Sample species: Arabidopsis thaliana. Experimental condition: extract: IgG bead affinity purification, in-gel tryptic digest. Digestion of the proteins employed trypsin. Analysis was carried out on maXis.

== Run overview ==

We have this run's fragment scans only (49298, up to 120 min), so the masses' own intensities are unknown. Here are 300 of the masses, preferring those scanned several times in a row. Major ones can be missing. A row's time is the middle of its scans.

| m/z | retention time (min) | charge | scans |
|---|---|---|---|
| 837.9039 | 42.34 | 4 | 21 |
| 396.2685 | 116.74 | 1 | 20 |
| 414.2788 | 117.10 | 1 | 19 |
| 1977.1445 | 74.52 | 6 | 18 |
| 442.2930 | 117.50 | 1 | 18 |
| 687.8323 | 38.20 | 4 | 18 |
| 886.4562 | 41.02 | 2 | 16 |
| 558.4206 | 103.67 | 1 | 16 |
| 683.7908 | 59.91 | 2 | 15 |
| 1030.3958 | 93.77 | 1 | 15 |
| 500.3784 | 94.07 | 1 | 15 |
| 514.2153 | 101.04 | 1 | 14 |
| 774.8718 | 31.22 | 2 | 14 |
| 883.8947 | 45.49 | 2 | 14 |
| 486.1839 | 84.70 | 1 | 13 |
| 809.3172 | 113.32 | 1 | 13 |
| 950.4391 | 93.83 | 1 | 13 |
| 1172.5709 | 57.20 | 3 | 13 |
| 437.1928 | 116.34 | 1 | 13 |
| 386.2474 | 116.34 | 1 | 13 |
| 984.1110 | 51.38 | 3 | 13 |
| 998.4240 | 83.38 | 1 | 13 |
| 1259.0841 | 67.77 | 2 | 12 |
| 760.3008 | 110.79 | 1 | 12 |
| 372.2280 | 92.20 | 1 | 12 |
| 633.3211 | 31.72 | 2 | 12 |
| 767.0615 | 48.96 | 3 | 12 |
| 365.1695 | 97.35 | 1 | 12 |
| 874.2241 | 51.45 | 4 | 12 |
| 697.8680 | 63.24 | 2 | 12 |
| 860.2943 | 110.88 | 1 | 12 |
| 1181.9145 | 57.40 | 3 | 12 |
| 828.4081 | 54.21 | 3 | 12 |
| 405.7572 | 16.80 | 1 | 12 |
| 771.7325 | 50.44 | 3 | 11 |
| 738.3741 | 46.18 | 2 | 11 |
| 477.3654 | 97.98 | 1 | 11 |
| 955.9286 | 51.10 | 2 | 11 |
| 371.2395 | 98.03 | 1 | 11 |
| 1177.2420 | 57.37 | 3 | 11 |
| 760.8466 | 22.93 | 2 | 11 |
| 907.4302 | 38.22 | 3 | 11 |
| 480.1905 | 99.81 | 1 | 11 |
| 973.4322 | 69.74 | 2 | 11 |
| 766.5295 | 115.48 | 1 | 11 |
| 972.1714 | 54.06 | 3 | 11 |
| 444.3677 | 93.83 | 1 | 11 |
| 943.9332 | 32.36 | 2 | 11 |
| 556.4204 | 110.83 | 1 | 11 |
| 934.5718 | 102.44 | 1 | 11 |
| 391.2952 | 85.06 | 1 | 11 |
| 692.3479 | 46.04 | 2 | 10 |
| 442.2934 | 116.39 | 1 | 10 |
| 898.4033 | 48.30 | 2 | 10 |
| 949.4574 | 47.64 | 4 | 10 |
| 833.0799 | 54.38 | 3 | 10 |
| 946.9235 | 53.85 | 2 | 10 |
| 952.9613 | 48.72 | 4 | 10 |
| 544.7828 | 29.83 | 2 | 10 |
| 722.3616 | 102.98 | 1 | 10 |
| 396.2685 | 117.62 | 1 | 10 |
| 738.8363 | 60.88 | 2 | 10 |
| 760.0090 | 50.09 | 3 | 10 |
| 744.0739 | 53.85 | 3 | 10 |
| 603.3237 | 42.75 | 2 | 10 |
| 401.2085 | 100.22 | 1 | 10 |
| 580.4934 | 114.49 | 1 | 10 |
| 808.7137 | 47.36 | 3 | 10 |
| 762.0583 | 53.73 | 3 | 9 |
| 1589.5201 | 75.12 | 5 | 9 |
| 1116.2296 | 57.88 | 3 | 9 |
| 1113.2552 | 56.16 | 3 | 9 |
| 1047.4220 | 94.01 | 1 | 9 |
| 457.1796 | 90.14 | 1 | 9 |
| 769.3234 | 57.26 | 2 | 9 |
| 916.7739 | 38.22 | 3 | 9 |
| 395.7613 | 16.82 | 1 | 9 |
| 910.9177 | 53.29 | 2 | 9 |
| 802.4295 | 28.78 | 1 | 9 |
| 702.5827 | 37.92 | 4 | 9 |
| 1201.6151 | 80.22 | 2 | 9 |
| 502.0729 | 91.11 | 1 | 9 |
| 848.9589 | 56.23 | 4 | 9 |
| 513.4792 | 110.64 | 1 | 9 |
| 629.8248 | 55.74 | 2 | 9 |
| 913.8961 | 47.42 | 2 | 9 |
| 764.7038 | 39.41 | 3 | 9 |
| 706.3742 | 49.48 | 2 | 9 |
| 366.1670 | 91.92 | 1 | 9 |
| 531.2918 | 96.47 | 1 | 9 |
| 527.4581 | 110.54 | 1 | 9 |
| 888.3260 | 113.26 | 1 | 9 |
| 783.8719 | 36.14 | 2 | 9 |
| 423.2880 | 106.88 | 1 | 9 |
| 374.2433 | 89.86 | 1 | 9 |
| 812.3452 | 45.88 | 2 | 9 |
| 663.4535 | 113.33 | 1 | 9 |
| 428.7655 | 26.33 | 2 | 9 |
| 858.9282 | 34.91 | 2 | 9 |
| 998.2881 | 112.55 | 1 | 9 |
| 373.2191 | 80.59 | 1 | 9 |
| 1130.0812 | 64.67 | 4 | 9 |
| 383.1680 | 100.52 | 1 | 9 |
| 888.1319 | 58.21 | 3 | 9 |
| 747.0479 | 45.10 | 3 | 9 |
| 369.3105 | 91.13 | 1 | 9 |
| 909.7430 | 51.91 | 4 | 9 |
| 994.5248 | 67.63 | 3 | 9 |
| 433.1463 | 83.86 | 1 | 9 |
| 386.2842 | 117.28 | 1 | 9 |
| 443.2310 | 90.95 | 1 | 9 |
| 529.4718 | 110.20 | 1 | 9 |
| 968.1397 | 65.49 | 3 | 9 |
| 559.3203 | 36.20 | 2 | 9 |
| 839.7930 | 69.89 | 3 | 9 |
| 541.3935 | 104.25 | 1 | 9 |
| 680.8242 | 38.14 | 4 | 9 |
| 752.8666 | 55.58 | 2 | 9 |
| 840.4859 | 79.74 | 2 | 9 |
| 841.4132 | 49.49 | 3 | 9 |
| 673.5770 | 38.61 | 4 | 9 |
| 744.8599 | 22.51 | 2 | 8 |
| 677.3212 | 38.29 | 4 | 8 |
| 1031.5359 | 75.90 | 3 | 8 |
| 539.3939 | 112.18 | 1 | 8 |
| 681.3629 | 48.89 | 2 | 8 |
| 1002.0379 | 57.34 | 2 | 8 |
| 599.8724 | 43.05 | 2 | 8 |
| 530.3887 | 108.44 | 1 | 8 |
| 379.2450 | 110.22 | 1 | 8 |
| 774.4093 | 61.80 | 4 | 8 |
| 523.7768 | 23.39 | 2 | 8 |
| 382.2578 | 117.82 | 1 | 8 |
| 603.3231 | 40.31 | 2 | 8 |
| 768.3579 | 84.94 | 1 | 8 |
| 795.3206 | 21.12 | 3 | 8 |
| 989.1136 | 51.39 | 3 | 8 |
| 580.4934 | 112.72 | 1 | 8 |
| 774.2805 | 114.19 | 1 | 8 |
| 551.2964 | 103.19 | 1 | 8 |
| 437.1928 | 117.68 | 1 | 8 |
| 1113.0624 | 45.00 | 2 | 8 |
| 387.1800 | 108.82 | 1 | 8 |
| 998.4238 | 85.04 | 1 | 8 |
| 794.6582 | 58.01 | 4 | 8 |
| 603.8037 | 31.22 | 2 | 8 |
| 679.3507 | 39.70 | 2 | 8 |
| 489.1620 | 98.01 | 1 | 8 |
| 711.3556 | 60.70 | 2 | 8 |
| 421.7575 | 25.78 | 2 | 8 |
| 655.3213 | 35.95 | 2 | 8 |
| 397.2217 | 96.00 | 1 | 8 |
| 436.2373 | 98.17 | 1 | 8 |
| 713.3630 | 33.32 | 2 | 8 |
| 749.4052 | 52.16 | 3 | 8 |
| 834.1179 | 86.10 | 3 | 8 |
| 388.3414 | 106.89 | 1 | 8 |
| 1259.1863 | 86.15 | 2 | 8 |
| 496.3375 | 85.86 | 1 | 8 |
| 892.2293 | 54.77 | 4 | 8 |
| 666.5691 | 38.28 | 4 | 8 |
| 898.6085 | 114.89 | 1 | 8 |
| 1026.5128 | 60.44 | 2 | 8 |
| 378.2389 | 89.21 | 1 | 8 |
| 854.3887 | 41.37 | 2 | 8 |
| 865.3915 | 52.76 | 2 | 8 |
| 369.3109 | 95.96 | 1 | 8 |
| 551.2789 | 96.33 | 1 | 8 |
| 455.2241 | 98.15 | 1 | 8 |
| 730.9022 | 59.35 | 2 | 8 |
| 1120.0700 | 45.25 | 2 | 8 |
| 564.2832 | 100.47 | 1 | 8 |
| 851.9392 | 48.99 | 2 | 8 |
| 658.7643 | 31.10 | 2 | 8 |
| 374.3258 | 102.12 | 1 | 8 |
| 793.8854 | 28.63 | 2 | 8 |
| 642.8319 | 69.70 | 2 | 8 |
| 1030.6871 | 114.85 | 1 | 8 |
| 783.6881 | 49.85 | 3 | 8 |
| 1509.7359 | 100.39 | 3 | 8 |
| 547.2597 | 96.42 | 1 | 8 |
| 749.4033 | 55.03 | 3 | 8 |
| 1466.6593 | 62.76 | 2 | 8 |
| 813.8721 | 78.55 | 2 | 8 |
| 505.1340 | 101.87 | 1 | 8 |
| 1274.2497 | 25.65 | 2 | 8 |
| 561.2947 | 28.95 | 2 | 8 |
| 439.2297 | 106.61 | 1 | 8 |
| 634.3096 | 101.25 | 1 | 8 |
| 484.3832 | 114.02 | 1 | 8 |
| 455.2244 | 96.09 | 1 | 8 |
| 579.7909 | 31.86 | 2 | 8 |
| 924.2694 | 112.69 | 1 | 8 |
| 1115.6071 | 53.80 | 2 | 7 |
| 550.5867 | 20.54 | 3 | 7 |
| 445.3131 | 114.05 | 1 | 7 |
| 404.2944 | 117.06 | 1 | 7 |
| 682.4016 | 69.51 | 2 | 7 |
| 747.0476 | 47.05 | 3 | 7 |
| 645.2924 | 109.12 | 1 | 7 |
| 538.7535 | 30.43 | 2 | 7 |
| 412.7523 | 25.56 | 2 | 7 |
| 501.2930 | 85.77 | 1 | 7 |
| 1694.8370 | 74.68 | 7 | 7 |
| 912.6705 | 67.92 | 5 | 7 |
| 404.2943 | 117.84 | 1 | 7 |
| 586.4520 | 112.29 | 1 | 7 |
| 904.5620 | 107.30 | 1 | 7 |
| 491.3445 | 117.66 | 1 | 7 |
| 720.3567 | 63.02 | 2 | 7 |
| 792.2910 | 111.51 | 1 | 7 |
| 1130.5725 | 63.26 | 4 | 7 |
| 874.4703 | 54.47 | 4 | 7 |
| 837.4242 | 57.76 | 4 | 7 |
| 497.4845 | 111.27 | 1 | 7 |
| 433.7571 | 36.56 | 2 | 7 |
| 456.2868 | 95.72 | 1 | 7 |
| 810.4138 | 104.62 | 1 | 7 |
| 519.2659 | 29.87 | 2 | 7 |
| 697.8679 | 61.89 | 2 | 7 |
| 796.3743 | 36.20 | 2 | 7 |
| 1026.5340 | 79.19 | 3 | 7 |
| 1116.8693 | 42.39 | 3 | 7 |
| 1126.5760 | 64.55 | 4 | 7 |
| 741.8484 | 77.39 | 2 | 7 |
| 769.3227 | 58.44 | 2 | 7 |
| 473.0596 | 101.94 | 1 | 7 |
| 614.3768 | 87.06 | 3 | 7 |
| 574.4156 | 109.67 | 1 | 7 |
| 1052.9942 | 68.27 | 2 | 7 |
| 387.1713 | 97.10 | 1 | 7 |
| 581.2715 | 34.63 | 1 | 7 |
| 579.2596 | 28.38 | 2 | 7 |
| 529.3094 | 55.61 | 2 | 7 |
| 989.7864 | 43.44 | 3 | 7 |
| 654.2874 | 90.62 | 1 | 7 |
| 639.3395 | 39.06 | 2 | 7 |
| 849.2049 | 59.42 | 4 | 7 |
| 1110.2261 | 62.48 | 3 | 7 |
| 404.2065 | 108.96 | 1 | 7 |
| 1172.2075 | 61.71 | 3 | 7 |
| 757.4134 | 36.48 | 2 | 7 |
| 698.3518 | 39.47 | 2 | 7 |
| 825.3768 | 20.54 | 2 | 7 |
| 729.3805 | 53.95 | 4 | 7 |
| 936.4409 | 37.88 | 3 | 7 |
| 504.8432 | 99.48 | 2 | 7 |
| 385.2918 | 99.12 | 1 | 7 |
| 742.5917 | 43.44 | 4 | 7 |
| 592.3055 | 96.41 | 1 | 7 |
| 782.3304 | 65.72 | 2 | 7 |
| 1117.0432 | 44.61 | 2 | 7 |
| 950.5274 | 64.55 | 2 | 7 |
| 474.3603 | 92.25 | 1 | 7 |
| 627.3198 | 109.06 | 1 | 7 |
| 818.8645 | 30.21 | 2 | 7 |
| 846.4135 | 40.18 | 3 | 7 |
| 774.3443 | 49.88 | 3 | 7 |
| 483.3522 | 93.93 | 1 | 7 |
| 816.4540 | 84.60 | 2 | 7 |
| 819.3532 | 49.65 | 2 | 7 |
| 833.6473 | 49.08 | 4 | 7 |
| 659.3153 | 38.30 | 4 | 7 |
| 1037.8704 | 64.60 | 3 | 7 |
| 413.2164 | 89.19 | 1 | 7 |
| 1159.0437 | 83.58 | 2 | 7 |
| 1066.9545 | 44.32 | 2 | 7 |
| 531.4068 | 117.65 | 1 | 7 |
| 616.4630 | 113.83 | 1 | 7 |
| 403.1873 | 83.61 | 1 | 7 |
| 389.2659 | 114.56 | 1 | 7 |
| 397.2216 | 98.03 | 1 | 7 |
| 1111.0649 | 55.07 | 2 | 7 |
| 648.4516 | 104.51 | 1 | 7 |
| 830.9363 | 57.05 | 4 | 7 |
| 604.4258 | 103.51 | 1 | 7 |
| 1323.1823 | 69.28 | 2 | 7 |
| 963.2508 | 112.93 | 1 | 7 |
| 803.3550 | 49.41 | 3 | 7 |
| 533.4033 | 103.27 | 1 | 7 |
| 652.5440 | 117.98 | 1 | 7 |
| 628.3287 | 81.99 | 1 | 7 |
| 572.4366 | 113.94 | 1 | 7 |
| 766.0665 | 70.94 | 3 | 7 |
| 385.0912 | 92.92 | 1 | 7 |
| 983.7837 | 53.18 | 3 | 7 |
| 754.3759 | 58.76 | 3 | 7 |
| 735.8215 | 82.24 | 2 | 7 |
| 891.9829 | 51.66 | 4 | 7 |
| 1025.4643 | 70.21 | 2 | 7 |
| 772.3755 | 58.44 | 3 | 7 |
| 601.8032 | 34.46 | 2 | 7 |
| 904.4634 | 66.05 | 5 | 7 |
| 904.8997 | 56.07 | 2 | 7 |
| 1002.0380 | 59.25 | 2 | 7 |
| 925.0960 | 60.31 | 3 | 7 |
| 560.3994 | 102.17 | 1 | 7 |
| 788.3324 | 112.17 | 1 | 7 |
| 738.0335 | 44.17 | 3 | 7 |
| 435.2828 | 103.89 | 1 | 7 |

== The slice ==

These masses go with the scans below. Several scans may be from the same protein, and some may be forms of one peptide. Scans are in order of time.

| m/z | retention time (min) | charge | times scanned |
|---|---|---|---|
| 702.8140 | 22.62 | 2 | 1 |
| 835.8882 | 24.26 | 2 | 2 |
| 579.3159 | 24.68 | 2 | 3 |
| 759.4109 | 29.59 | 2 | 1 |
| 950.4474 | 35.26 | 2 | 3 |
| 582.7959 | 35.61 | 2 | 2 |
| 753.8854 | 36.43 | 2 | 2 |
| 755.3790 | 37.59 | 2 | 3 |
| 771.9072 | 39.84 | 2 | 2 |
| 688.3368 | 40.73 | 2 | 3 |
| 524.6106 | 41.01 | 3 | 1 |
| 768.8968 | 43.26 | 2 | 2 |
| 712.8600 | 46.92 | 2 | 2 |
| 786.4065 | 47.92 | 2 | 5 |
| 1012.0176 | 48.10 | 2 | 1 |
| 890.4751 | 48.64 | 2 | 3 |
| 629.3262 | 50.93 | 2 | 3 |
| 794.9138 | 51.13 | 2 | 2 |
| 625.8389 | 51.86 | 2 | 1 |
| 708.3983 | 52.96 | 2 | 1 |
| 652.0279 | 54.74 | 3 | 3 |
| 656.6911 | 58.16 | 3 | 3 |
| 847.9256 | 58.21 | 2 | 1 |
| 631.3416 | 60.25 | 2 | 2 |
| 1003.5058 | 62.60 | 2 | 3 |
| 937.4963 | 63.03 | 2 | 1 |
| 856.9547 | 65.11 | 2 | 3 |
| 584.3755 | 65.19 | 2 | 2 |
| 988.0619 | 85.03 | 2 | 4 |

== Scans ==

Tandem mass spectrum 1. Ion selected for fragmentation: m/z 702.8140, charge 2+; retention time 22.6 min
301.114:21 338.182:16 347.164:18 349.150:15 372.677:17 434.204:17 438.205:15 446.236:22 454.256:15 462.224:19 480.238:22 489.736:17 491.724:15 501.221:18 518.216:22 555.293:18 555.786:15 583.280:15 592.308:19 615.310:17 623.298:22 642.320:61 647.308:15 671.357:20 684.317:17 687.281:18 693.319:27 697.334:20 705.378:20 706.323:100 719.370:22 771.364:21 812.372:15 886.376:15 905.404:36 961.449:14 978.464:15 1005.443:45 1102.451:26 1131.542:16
Assigned peaks: 347.164 (y3); 1005.443 (y9); 301.114 (b3); 501.221 (b5); 687.281 (b7); 886.376 (y8-H2O)
Best match: EGNVTGEEEIDGR (prob. 0.90)
From: Probable copper-transporting ATPase HMA5 (HMA5, Q9SH30)

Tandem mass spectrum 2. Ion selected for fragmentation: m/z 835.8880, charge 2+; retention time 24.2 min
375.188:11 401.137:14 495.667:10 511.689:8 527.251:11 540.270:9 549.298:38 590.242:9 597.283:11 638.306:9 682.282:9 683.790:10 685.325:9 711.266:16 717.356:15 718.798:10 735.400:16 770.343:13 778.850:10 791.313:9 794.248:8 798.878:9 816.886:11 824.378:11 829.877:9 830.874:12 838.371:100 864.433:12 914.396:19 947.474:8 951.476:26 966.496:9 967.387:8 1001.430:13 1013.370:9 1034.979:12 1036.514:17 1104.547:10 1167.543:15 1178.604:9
Assigned peaks: 549.298 (y5); 735.400 (y7); 864.433 (y8); 951.476 (y9); 1167.543 (y11); 375.188 (b4); 683.790 (y13-NH3++); 770.343 (y15-H2O++)
Best match: LSSSESESESVSSSIR (prob. 0.90)
From: EMB2656 (AXX17_At5g34770, A0A178U6Q6)

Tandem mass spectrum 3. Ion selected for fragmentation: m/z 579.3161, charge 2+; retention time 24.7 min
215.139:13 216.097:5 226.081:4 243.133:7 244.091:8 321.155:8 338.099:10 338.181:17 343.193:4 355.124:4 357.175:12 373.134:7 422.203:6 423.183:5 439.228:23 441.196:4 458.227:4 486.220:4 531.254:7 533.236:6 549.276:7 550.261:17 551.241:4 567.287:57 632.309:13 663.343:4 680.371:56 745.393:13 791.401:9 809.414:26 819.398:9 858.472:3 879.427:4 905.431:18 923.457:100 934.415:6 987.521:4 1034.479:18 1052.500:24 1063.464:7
Assigned peaks: 632.309 (y6); 745.393 (y7); 858.472 (y8); 987.521 (y9)
Best match: VAELLANSNAR (prob. 0.90)
From: Kinesin-like protein KIN-5D (KIN5D, Q9LZU5)

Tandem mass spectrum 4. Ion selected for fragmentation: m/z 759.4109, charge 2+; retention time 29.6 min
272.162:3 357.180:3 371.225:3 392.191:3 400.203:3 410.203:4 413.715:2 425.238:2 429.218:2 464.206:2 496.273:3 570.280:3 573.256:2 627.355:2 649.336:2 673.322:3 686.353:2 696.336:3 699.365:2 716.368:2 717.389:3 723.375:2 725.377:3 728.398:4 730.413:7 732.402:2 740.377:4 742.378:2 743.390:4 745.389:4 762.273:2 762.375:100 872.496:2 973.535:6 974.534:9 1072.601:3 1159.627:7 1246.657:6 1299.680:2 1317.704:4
Assigned peaks: 973.535 (y8); 1072.601 (y9); 1159.627 (y10); 1246.657 (y11); 1317.704 (y12); 272.162 (b3); 371.225 (y3-NH3); 1299.680 (y12-H2O)
Best match: TVASSVTQQEVQLK (prob. 0.90)
From: Kinesin-like protein KIN-5D (KIN5D, Q9LZU5)

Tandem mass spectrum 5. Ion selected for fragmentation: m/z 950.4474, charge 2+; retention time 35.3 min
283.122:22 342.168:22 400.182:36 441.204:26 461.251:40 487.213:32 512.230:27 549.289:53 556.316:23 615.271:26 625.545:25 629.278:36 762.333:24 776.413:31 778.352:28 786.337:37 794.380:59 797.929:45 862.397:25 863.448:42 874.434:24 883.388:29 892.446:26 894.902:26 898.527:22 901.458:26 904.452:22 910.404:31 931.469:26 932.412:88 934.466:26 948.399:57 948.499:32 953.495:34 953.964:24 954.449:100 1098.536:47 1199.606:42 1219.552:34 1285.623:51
Assigned peaks: 549.289 (y5); 776.413 (y7); 863.448 (y8); 1285.623 (y12); 400.182 (b4); 487.213 (b5); 615.271 (b6); 932.412 (b9-H2O); 1219.552 (b12-H2O)
Best match: LDGNSQSTFSSLNSEVSK (prob. 0.90)
From: Kinesin-like protein KIN-5D (KIN5D, Q9LZU5)

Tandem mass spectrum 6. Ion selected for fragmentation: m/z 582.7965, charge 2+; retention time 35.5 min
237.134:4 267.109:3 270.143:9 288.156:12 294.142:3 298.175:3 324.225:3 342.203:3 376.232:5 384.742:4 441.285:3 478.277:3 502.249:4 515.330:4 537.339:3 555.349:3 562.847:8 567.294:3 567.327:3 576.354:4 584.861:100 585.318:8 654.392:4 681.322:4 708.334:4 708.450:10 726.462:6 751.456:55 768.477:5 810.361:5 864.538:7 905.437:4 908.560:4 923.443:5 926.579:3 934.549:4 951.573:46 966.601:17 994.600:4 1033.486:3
Assigned peaks: 681.322 (y5); 810.361 (y6); 923.443 (y7); 585.318 (b5); 905.437 (y7-H2O); 1033.486 (y8-H2O)
Best match: LQLETEEFR (prob. 0.90)
From: Phytochrome E (PHYE, P42498)

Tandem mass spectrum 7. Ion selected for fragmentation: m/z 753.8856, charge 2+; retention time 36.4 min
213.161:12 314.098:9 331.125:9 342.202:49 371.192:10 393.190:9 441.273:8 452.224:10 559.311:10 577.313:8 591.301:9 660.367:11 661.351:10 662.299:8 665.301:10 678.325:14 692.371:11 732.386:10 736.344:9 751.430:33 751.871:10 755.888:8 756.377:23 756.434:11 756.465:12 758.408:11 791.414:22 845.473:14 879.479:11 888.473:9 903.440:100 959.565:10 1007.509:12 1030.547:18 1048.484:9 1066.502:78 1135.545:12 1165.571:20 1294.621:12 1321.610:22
Assigned peaks: 577.313 (y5); 903.440 (y8); 452.224 (y8++); 1066.502 (y9); 1165.571 (y10); 1294.621 (y11); 213.161 (b2); 342.202 (b3); 441.273 (b4); 559.311 (y5-H2O); 1048.484 (y9-H2O); 331.125 (int NSE)
Best match: VLEVYPDNSETLK (prob. 0.90)
From: a variant or close relative of Protein CTR9 homolog (VIP6, B5X0I6)

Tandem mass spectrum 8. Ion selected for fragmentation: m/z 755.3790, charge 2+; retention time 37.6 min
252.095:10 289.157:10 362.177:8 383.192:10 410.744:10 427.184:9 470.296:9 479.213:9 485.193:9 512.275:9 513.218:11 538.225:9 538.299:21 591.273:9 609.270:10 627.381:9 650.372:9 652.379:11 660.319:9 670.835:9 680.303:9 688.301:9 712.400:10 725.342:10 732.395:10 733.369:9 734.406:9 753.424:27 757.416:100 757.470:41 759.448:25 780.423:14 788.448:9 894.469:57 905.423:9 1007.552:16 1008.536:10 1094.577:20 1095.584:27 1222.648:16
Assigned peaks: 538.299 (y4); 780.423 (y6); 894.469 (y7); 1007.552 (y8); 1094.577 (y9); 1222.648 (y10); 485.193 (b5-H2O)
Best match: ESAQSLNELTYVR (prob. 0.99)
From: Phytochrome E (PHYE, P42498)

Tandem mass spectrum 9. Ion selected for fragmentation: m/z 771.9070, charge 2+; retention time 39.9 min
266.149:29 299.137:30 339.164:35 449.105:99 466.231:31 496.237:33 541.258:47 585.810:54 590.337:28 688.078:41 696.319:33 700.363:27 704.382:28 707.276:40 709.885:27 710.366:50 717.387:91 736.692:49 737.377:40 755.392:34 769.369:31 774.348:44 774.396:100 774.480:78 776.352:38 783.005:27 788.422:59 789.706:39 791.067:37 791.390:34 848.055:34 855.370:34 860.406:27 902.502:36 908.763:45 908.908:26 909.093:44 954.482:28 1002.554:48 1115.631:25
Assigned peaks: 717.387 (y7); 788.422 (y8); 1002.554 (y10); 1115.631 (y11); 541.258 (b6); 755.392 (b8); 954.482 (b11); 700.363 (y7-NH3); 737.377 (b8-H2O)
Best match: SGDPALTLAGAVQSQK (prob. 0.90)
From: Phytochrome E (PHYE, P42498)

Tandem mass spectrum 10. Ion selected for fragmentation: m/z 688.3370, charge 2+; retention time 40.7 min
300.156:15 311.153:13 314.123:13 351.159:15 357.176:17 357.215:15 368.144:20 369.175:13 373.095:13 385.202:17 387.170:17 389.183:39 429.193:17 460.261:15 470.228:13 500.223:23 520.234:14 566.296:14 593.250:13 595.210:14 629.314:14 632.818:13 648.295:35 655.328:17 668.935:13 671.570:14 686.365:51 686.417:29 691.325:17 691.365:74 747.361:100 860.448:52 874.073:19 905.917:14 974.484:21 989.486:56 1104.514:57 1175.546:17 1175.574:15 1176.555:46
Assigned peaks: 520.234 (y4); 648.295 (y5); 747.361 (y6); 860.448 (y7); 989.486 (y8); 1104.514 (y9); 1175.546 (y10); 629.314 (b6); 369.175 (b4-H2O); 300.156 (int LAD); 357.176 (int VQE)
Best match: SLADEIVQEESR (prob. 0.99)
From: Phytochrome E (PHYE, P42498)

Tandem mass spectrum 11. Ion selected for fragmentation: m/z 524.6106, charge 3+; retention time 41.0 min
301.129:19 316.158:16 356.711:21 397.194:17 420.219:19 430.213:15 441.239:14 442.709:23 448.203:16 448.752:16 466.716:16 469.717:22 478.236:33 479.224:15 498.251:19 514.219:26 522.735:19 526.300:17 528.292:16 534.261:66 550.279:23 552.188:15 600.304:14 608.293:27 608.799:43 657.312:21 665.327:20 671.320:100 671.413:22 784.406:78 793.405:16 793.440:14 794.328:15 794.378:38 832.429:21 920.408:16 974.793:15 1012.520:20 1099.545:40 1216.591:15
Assigned peaks: 420.219 (y4); 534.261 (y5); 671.320 (y6); 784.406 (y7); 1012.520 (y9); 1099.545 (y10); 550.279 (y10++); 316.158 (y3-NH3); 498.251 (y9-NH3++)
Best match: LM(ox)LVSDILHNSSAR (prob. 0.75); else LM(ox)LVSDIIHNSSAR (prob. 0.15)
These differ only by I and L, which have the same mass.
From: Protein RRC1 (RRC1, Q9C5J3) (or a close relative)

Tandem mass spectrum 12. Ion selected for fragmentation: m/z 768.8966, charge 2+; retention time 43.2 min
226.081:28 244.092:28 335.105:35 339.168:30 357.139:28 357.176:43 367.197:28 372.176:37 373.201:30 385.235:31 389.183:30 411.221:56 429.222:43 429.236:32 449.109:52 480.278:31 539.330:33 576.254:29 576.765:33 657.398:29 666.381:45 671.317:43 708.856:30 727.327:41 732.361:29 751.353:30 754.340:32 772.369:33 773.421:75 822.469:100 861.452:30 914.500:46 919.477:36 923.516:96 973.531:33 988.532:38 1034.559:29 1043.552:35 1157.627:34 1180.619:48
Assigned peaks: 367.197 (y3); 480.278 (y4); 666.381 (y6); 822.469 (y8); 923.516 (y9); 1180.619 (y11); 244.092 (b2); 357.176 (b3); 226.081 (b2-H2O); 339.168 (b3-H2O); 754.340 (b7-H2O)
Best match: ENLEQTGVSVLGYK (prob. 0.99)
From: Protein CTR9 homolog (VIP6, B5X0I6)

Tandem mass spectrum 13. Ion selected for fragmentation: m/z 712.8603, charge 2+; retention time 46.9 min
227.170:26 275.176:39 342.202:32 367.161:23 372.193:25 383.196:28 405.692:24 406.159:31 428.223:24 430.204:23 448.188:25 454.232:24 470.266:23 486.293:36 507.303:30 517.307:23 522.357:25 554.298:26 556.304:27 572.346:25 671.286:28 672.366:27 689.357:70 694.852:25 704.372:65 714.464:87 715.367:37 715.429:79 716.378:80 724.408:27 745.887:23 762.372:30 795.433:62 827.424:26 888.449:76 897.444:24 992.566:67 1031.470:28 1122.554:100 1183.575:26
Assigned peaks: 517.307 (y4); 689.357 (y6); 888.449 (y8); 1122.554 (b10); 372.193 (b3-H2O); 275.176 (a2)
Best match: (+26)-LYSFAQGDTLQR (prob. 0.35)
From: Protein RRC1 (RRC1, Q9C5J3) (or a close relative), if the peptide is right

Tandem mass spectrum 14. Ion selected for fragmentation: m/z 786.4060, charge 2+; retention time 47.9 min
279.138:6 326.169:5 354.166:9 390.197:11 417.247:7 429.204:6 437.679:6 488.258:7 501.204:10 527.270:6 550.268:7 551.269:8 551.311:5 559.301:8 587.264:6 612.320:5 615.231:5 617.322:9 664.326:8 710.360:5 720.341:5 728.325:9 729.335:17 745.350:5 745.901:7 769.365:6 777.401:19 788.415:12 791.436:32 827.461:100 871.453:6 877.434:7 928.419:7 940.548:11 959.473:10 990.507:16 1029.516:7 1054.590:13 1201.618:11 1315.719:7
Assigned peaks: 417.247 (y3); 617.322 (y5); 827.461 (y7); 940.548 (y8); 1054.590 (y9); 1201.618 (y10); 745.350 (b6); 354.166 (b3-NH3); 501.204 (b4-NH3); 728.325 (b6-NH3); 777.401 (parent-H2O++)
Best match: QELM(ox)NLPIAELER (prob. 0.99)
From: Protein RRC1 (RRC1, Q9C5J3)

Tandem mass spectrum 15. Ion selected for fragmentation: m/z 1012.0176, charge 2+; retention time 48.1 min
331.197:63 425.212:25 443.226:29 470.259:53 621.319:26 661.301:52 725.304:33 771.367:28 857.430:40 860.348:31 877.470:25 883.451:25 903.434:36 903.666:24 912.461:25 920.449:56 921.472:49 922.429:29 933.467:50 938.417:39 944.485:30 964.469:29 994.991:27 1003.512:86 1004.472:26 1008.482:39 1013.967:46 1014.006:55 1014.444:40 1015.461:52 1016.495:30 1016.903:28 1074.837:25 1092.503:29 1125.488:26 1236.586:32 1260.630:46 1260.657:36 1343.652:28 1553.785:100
Assigned peaks: 331.197 (y3); 857.430 (y8); 944.485 (y9); 1343.652 (y13); 1553.785 (y15); 470.259 (b4); 877.470 (b8-NH3); 1003.512 (parent-NH3++)
Best match: QIDLPLDVANSPNTDVPSK (prob. 0.90)
From: Transcription regulator (NOT1, F4HVV6)

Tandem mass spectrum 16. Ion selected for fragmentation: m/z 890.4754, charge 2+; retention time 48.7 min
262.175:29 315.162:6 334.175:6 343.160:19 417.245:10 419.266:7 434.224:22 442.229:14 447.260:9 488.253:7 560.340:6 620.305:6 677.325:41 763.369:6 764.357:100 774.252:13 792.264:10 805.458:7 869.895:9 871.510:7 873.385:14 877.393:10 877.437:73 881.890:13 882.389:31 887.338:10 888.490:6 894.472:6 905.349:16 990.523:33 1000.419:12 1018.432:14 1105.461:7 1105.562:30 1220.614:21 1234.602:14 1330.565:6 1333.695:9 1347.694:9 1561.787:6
Assigned peaks: 1220.614 (y11); 1333.695 (y12); 334.175 (b3); 447.260 (b4); 560.340 (b5); 488.253 (y9-NH3++); 419.266 (a4)
Best match: VSFIINNISTTNIESK (prob. 0.60)
From: Transcription regulator (NOT1, F4HVV6), if the peptide is right

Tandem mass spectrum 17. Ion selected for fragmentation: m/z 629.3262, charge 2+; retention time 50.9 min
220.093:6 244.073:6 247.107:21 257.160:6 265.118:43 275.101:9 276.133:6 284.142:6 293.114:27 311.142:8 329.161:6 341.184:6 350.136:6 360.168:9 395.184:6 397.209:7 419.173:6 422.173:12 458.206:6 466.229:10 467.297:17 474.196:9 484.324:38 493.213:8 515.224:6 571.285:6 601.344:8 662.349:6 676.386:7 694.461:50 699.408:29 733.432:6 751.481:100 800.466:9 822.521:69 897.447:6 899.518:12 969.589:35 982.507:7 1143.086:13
Assigned peaks: 699.408 (y7); 800.466 (y8); 899.518 (y9); 458.206 (b4)
Best match: DGWVTPDGLGLK (prob. 0.90)
From: Phytochrome E (PHYE, P42498)

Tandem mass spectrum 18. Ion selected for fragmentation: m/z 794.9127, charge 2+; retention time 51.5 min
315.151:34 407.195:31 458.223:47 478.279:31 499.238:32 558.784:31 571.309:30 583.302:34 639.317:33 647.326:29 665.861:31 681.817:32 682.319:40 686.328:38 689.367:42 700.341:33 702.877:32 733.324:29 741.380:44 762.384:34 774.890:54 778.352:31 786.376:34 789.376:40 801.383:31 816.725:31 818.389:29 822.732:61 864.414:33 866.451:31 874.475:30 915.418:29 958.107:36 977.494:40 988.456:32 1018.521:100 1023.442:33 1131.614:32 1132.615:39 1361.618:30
Assigned peaks: 689.367 (y6); 1018.521 (y9); 1131.614 (y10); 458.223 (b5); 571.309 (b6); 686.328 (b7); 1132.615 (y10 iso1)
Best match: ASAEVIDTLAM(ox)NLPK (prob. 0.90)
From: ARM repeat superfamily protein (IMB4, Q8W498)

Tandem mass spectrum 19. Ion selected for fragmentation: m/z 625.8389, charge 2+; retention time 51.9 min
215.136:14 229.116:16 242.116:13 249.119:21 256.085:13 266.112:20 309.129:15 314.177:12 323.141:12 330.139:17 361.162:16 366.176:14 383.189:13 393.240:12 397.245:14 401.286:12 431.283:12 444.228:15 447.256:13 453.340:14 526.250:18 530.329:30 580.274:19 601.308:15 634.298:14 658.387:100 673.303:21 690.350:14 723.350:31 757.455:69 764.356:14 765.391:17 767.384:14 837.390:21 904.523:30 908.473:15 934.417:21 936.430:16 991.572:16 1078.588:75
Assigned peaks: 401.286 (y3); 530.329 (y4); 658.387 (y5); 757.455 (y6); 904.523 (y7); 1078.588 (y9); 242.116 (b3-H2O)
Best match: TASSFVQELLR (prob. 0.99)
From: EMB2656 (AXX17_At5g34770, A0A178U6Q6)

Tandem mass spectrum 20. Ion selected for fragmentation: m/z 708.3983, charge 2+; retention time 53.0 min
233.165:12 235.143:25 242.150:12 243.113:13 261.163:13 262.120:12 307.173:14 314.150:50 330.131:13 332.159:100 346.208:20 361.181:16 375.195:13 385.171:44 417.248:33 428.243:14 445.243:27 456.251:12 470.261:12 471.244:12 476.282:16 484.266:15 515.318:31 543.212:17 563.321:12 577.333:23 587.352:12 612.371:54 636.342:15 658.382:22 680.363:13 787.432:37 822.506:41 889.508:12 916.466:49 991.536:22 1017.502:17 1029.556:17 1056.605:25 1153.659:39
Assigned peaks: 515.318 (y5); 612.371 (y6); 822.506 (y8); 1056.605 (y10); 1153.659 (y11); 577.333 (y11++); 346.208 (y7-H2O++); 476.282 (y9-H2O++); 235.143 (a2); 314.150 (int PSF-H2O); 332.159 (int PSF); 445.243 (int PSFL); 563.321 (int PPPLAS)
Best match: YVPSFLPPPLASK (prob. 0.90)
From: Protein RRC1 (RRC1, Q9C5J3) (or a close relative)

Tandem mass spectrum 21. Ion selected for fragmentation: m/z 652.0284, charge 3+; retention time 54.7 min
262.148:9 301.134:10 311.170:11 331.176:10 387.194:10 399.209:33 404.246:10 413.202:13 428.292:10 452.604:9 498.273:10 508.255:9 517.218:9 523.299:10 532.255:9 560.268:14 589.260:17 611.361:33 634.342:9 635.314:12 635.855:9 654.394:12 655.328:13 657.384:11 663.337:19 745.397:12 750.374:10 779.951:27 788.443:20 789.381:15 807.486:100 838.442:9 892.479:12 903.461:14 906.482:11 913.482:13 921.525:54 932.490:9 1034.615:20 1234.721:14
Assigned peaks: 262.148 (y2); 399.209 (y3); 498.273 (y4); 611.361 (y5); 807.486 (y7); 404.246 (y7++); 921.525 (y8); 1034.615 (y9); 1234.721 (y11); 589.260 (b6-H2O); 789.381 (b8-H2O); 838.442 (b16-NH3++); 311.170 (int NPV)
Best match: AASFTEISLLNPVLVHSR (prob. 0.90)
From: Phytochrome E (PHYE, P42498)

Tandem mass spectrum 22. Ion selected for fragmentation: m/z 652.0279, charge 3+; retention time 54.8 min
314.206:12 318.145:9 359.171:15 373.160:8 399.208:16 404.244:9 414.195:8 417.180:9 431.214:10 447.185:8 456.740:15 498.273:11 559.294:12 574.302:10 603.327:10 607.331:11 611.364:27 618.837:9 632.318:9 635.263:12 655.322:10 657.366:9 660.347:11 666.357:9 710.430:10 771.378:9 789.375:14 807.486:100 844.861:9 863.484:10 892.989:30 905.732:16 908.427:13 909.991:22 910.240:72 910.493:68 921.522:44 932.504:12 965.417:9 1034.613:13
Same precursor as scan 21 and at about the same time. Shared peaks include scan 21's y3, y4, y5, y7, y7++, y8 and y9.
Assigned peaks: 399.208 (y3); 498.273 (y4); 611.364 (y5); 710.430 (y6); 807.486 (y7); 404.244 (y7++); 921.522 (y8); 1034.613 (y9); 359.171 (b4-H2O); 789.375 (b8-H2O); 314.206 (int ISL); 431.214 (int TEIS)
Best match: AASFTEISLLNPVLVHSR (prob. 0.90)
From: Phytochrome E (PHYE, P42498)

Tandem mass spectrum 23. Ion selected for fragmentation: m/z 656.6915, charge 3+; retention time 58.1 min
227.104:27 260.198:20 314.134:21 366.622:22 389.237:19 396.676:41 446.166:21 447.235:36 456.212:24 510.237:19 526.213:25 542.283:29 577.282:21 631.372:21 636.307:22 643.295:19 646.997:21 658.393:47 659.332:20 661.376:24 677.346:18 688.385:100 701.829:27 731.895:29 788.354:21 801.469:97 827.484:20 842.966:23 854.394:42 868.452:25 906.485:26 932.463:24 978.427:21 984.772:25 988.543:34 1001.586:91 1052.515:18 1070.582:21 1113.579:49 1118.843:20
Assigned peaks: 260.198 (y2); 389.237 (y3); 631.372 (y5); 688.385 (y6); 801.469 (y7); 1001.586 (y9); 854.394 (b8)
Best match: VDDKNPNALSLLGELELK (prob. 0.90)
From: Protein CTR9 homolog (VIP6, B5X0I6)

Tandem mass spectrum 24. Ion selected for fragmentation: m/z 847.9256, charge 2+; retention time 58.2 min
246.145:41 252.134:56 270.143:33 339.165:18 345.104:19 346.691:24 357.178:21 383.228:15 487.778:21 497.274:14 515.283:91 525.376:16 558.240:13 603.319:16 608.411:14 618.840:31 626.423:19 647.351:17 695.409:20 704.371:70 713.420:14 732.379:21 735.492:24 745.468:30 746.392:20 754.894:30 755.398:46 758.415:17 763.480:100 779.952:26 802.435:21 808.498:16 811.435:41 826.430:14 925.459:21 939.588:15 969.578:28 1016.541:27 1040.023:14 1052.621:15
Assigned peaks: 925.459 (y8); 558.240 (b5)
Best match: GLEEEIVSTANEIYK (prob. 0.60)
From: Kinesin-like protein KIN-5D (KIN5D, Q9LZU5), if the peptide is right

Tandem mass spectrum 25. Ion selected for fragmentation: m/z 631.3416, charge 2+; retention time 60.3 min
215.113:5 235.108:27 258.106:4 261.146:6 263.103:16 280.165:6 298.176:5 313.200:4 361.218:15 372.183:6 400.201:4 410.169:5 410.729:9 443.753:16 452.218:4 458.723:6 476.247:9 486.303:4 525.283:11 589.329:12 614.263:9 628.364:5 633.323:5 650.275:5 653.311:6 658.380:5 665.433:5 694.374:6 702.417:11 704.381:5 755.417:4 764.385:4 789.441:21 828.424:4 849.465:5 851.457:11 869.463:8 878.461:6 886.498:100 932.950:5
Assigned peaks: 361.218 (y3); 476.247 (y4); 589.329 (y5); 702.417 (y6); 789.441 (y7); 886.498 (y8); 443.753 (y8++); 263.103 (b2); 869.463 (y8-NH3); 235.108 (a2); 280.165 (int IPS-H2O); 298.176 (int IPS)
Best match: DFIPSILDVSR (prob. 0.99)
From: ARM repeat superfamily protein (IMB4, Q8W498)

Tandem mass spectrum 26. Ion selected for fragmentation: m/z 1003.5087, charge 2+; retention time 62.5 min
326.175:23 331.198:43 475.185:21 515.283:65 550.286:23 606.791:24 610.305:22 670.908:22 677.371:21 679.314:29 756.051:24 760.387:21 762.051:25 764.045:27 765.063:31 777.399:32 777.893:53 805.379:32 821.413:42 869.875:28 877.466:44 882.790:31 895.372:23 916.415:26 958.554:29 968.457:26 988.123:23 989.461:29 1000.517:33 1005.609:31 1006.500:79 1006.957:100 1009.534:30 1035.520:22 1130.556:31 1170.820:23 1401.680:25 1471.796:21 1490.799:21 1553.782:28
Assigned peaks: 331.198 (y3); 760.387 (y7); 1553.782 (y15); 777.399 (y15++); 550.286 (b5); 877.466 (b8)
Best match: (pyro)-QIDLPLDVANSPNTDVPSK (prob. 0.90)
From: Transcription regulator (NOT1, F4HVV6)

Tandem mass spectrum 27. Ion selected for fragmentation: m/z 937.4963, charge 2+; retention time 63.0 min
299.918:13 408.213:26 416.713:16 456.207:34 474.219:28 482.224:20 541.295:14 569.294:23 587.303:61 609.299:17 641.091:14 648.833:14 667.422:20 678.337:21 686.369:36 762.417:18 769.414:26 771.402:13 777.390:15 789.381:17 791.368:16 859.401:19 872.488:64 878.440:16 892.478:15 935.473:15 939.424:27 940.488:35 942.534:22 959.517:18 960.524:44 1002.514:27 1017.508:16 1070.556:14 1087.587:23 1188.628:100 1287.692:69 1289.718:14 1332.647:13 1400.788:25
Assigned peaks: 872.488 (y8); 959.517 (y9); 1087.587 (y10); 1188.628 (y11); 1287.692 (y12); 1400.788 (y13); 474.219 (b5); 587.303 (b6); 686.369 (b7); 1002.514 (b10); 1070.556 (y10-NH3); 771.402 (y15-NH3++); 456.207 (b5-H2O); 569.294 (b6-H2O); 769.414 (b8-H2O)
Best match: DTVSAIVTQSPGIMDLVK (prob. 0.90)
From: Phytochrome E (PHYE, P42498)

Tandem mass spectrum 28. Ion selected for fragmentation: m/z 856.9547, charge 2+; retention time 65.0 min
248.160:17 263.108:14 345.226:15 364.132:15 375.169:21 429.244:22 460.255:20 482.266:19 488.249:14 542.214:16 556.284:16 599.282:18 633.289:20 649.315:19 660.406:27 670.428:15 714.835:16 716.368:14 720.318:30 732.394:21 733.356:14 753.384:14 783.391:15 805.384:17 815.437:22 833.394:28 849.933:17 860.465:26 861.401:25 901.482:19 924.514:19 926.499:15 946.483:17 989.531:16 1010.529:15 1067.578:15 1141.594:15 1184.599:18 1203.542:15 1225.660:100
Assigned peaks: 660.406 (y6); 1225.660 (y11); 375.169 (b3); 488.249 (b4); 460.255 (a4)
Best match: YPNLPASFYPFVLGK (prob. 0.60)
From: EMB2656 (AXX17_At5g34770, A0A178U6Q6), if the peptide is right

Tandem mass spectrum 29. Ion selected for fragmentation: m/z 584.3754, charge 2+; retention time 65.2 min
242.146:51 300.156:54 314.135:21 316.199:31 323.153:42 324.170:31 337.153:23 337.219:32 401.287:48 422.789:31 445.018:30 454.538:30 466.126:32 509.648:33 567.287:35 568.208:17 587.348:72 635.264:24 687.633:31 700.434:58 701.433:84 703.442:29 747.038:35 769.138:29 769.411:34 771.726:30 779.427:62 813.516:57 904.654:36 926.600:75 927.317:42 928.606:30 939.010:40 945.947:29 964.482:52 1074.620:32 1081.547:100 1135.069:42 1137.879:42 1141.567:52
Assigned peaks: 401.287 (y3); 587.348 (y5); 700.434 (y6); 813.516 (y7); 926.600 (y8); 242.146 (b2); 337.219 (b3-H2O); 300.156 (int LAD)
Best match: LQLILADLLR (prob. 0.99)
From: Phytochrome E (PHYE, P42498)

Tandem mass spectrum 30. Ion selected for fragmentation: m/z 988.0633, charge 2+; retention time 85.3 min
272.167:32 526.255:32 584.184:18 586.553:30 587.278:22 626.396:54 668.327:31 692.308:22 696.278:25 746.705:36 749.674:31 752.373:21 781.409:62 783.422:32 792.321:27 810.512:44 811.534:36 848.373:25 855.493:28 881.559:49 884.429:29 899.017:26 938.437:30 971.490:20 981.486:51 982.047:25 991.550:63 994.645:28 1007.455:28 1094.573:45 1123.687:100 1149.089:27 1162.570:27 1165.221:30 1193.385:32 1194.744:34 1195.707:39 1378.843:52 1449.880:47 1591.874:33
Assigned peaks: none
Best match: unidentified

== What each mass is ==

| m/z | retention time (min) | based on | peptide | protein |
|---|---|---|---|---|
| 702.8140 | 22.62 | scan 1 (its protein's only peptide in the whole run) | EGNVTGEEEIDGR | HMA5 (rests on one peptide) |
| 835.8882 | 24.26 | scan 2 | LSSSESESESVSSSIR | EMB2656 (A0A178U6Q6) |
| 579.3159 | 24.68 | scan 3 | VAELLANSNAR | KIN5D |
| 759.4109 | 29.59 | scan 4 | TVASSVTQQEVQLK | KIN5D |
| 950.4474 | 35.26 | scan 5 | LDGNSQSTFSSLNSEVSK | KIN5D |
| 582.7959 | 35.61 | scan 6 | LQLETEEFR | PHYE |
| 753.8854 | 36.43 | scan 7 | VLEVYPDNSETLK | a variant or close relative of VIP6 |
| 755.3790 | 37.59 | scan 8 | ESAQSLNELTYVR | PHYE |
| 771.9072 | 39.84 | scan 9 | SGDPALTLAGAVQSQK | PHYE |
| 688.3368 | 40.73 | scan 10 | SLADEIVQEESR | PHYE |
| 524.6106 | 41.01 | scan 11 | LM(ox)LVSDILHNSSAR (I or L uncertain) | RRC1 (or a close relative) |
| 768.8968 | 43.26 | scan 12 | ENLEQTGVSVLGYK | VIP6 |
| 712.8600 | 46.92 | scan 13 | (+26)-LYSFAQGDTLQR (only a guess) | RRC1 (or a close relative), if the peptide is right |
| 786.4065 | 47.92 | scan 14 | QELM(ox)NLPIAELER | RRC1 |
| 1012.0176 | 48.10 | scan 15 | QIDLPLDVANSPNTDVPSK | NOT1 |
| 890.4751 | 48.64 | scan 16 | VSFIINNISTTNIESK (uncertain) | NOT1, if the peptide is right |
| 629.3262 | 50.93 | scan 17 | DGWVTPDGLGLK | PHYE |
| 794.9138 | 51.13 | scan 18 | ASAEVIDTLAM(ox)NLPK | IMB4 |
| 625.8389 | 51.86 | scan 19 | TASSFVQELLR | EMB2656 (A0A178U6Q6) |
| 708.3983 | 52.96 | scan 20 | YVPSFLPPPLASK | RRC1 (or a close relative) |
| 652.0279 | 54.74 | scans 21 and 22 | AASFTEISLLNPVLVHSR | PHYE |
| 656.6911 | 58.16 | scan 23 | VDDKNPNALSLLGELELK | VIP6 |
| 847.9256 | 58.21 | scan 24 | GLEEEIVSTANEIYK (uncertain) | KIN5D, if the peptide is right |
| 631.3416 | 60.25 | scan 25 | DFIPSILDVSR | IMB4 |
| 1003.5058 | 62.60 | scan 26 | (pyro)-QIDLPLDVANSPNTDVPSK | NOT1 |
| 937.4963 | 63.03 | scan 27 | DTVSAIVTQSPGIMDLVK | PHYE |
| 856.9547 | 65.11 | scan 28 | YPNLPASFYPFVLGK (uncertain) | EMB2656 (A0A178U6Q6), if the peptide is right |
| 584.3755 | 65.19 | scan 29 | LQLILADLLR | PHYE |
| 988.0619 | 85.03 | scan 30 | no label | - |

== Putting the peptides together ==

- Scans 2 and 19: 2 peptides of EMB2656 (AXX17_At5g34770, A0A178U6Q6). These scans cover residues 49-64 and 459-469 of its 1054 residues. Scan 28 may belong here too.
- Scans 3, 4 and 5: 3 peptides of Kinesin-like protein KIN-5D (KIN5D, Q9LZU5). These scans cover residues 586-599, 644-661 and 771-781 of its 1058 residues. Scan 24 may belong here too.
- Scans 6, 8, 9, 10, 17, 21, 22, 27 and 29: 8 peptides of Phytochrome E (PHYE, P42498). These scans cover residues 143-160, 186-201, 412-429, 641-652, 867-879, 936-944, 987-996 and 1053-1064 of its 1112 residues.
- Scans 7, 12 and 23: 3 peptides of Protein CTR9 homolog (VIP6, B5X0I6) or of its close relatives.
- Scans 11, 14 and 20: 3 peptides of Protein RRC1 (RRC1, Q9C5J3). These scans cover residues 86-98, 498-511 and 629-641 of its 946 residues. 2 of the peptides could also come from a close relative. Scan 13 may belong here too.
- Scans 18 and 25: 2 peptides of ARM repeat superfamily protein (IMB4, Q8W498). These scans cover residues 202-212 and 318-332 of its 1048 residues.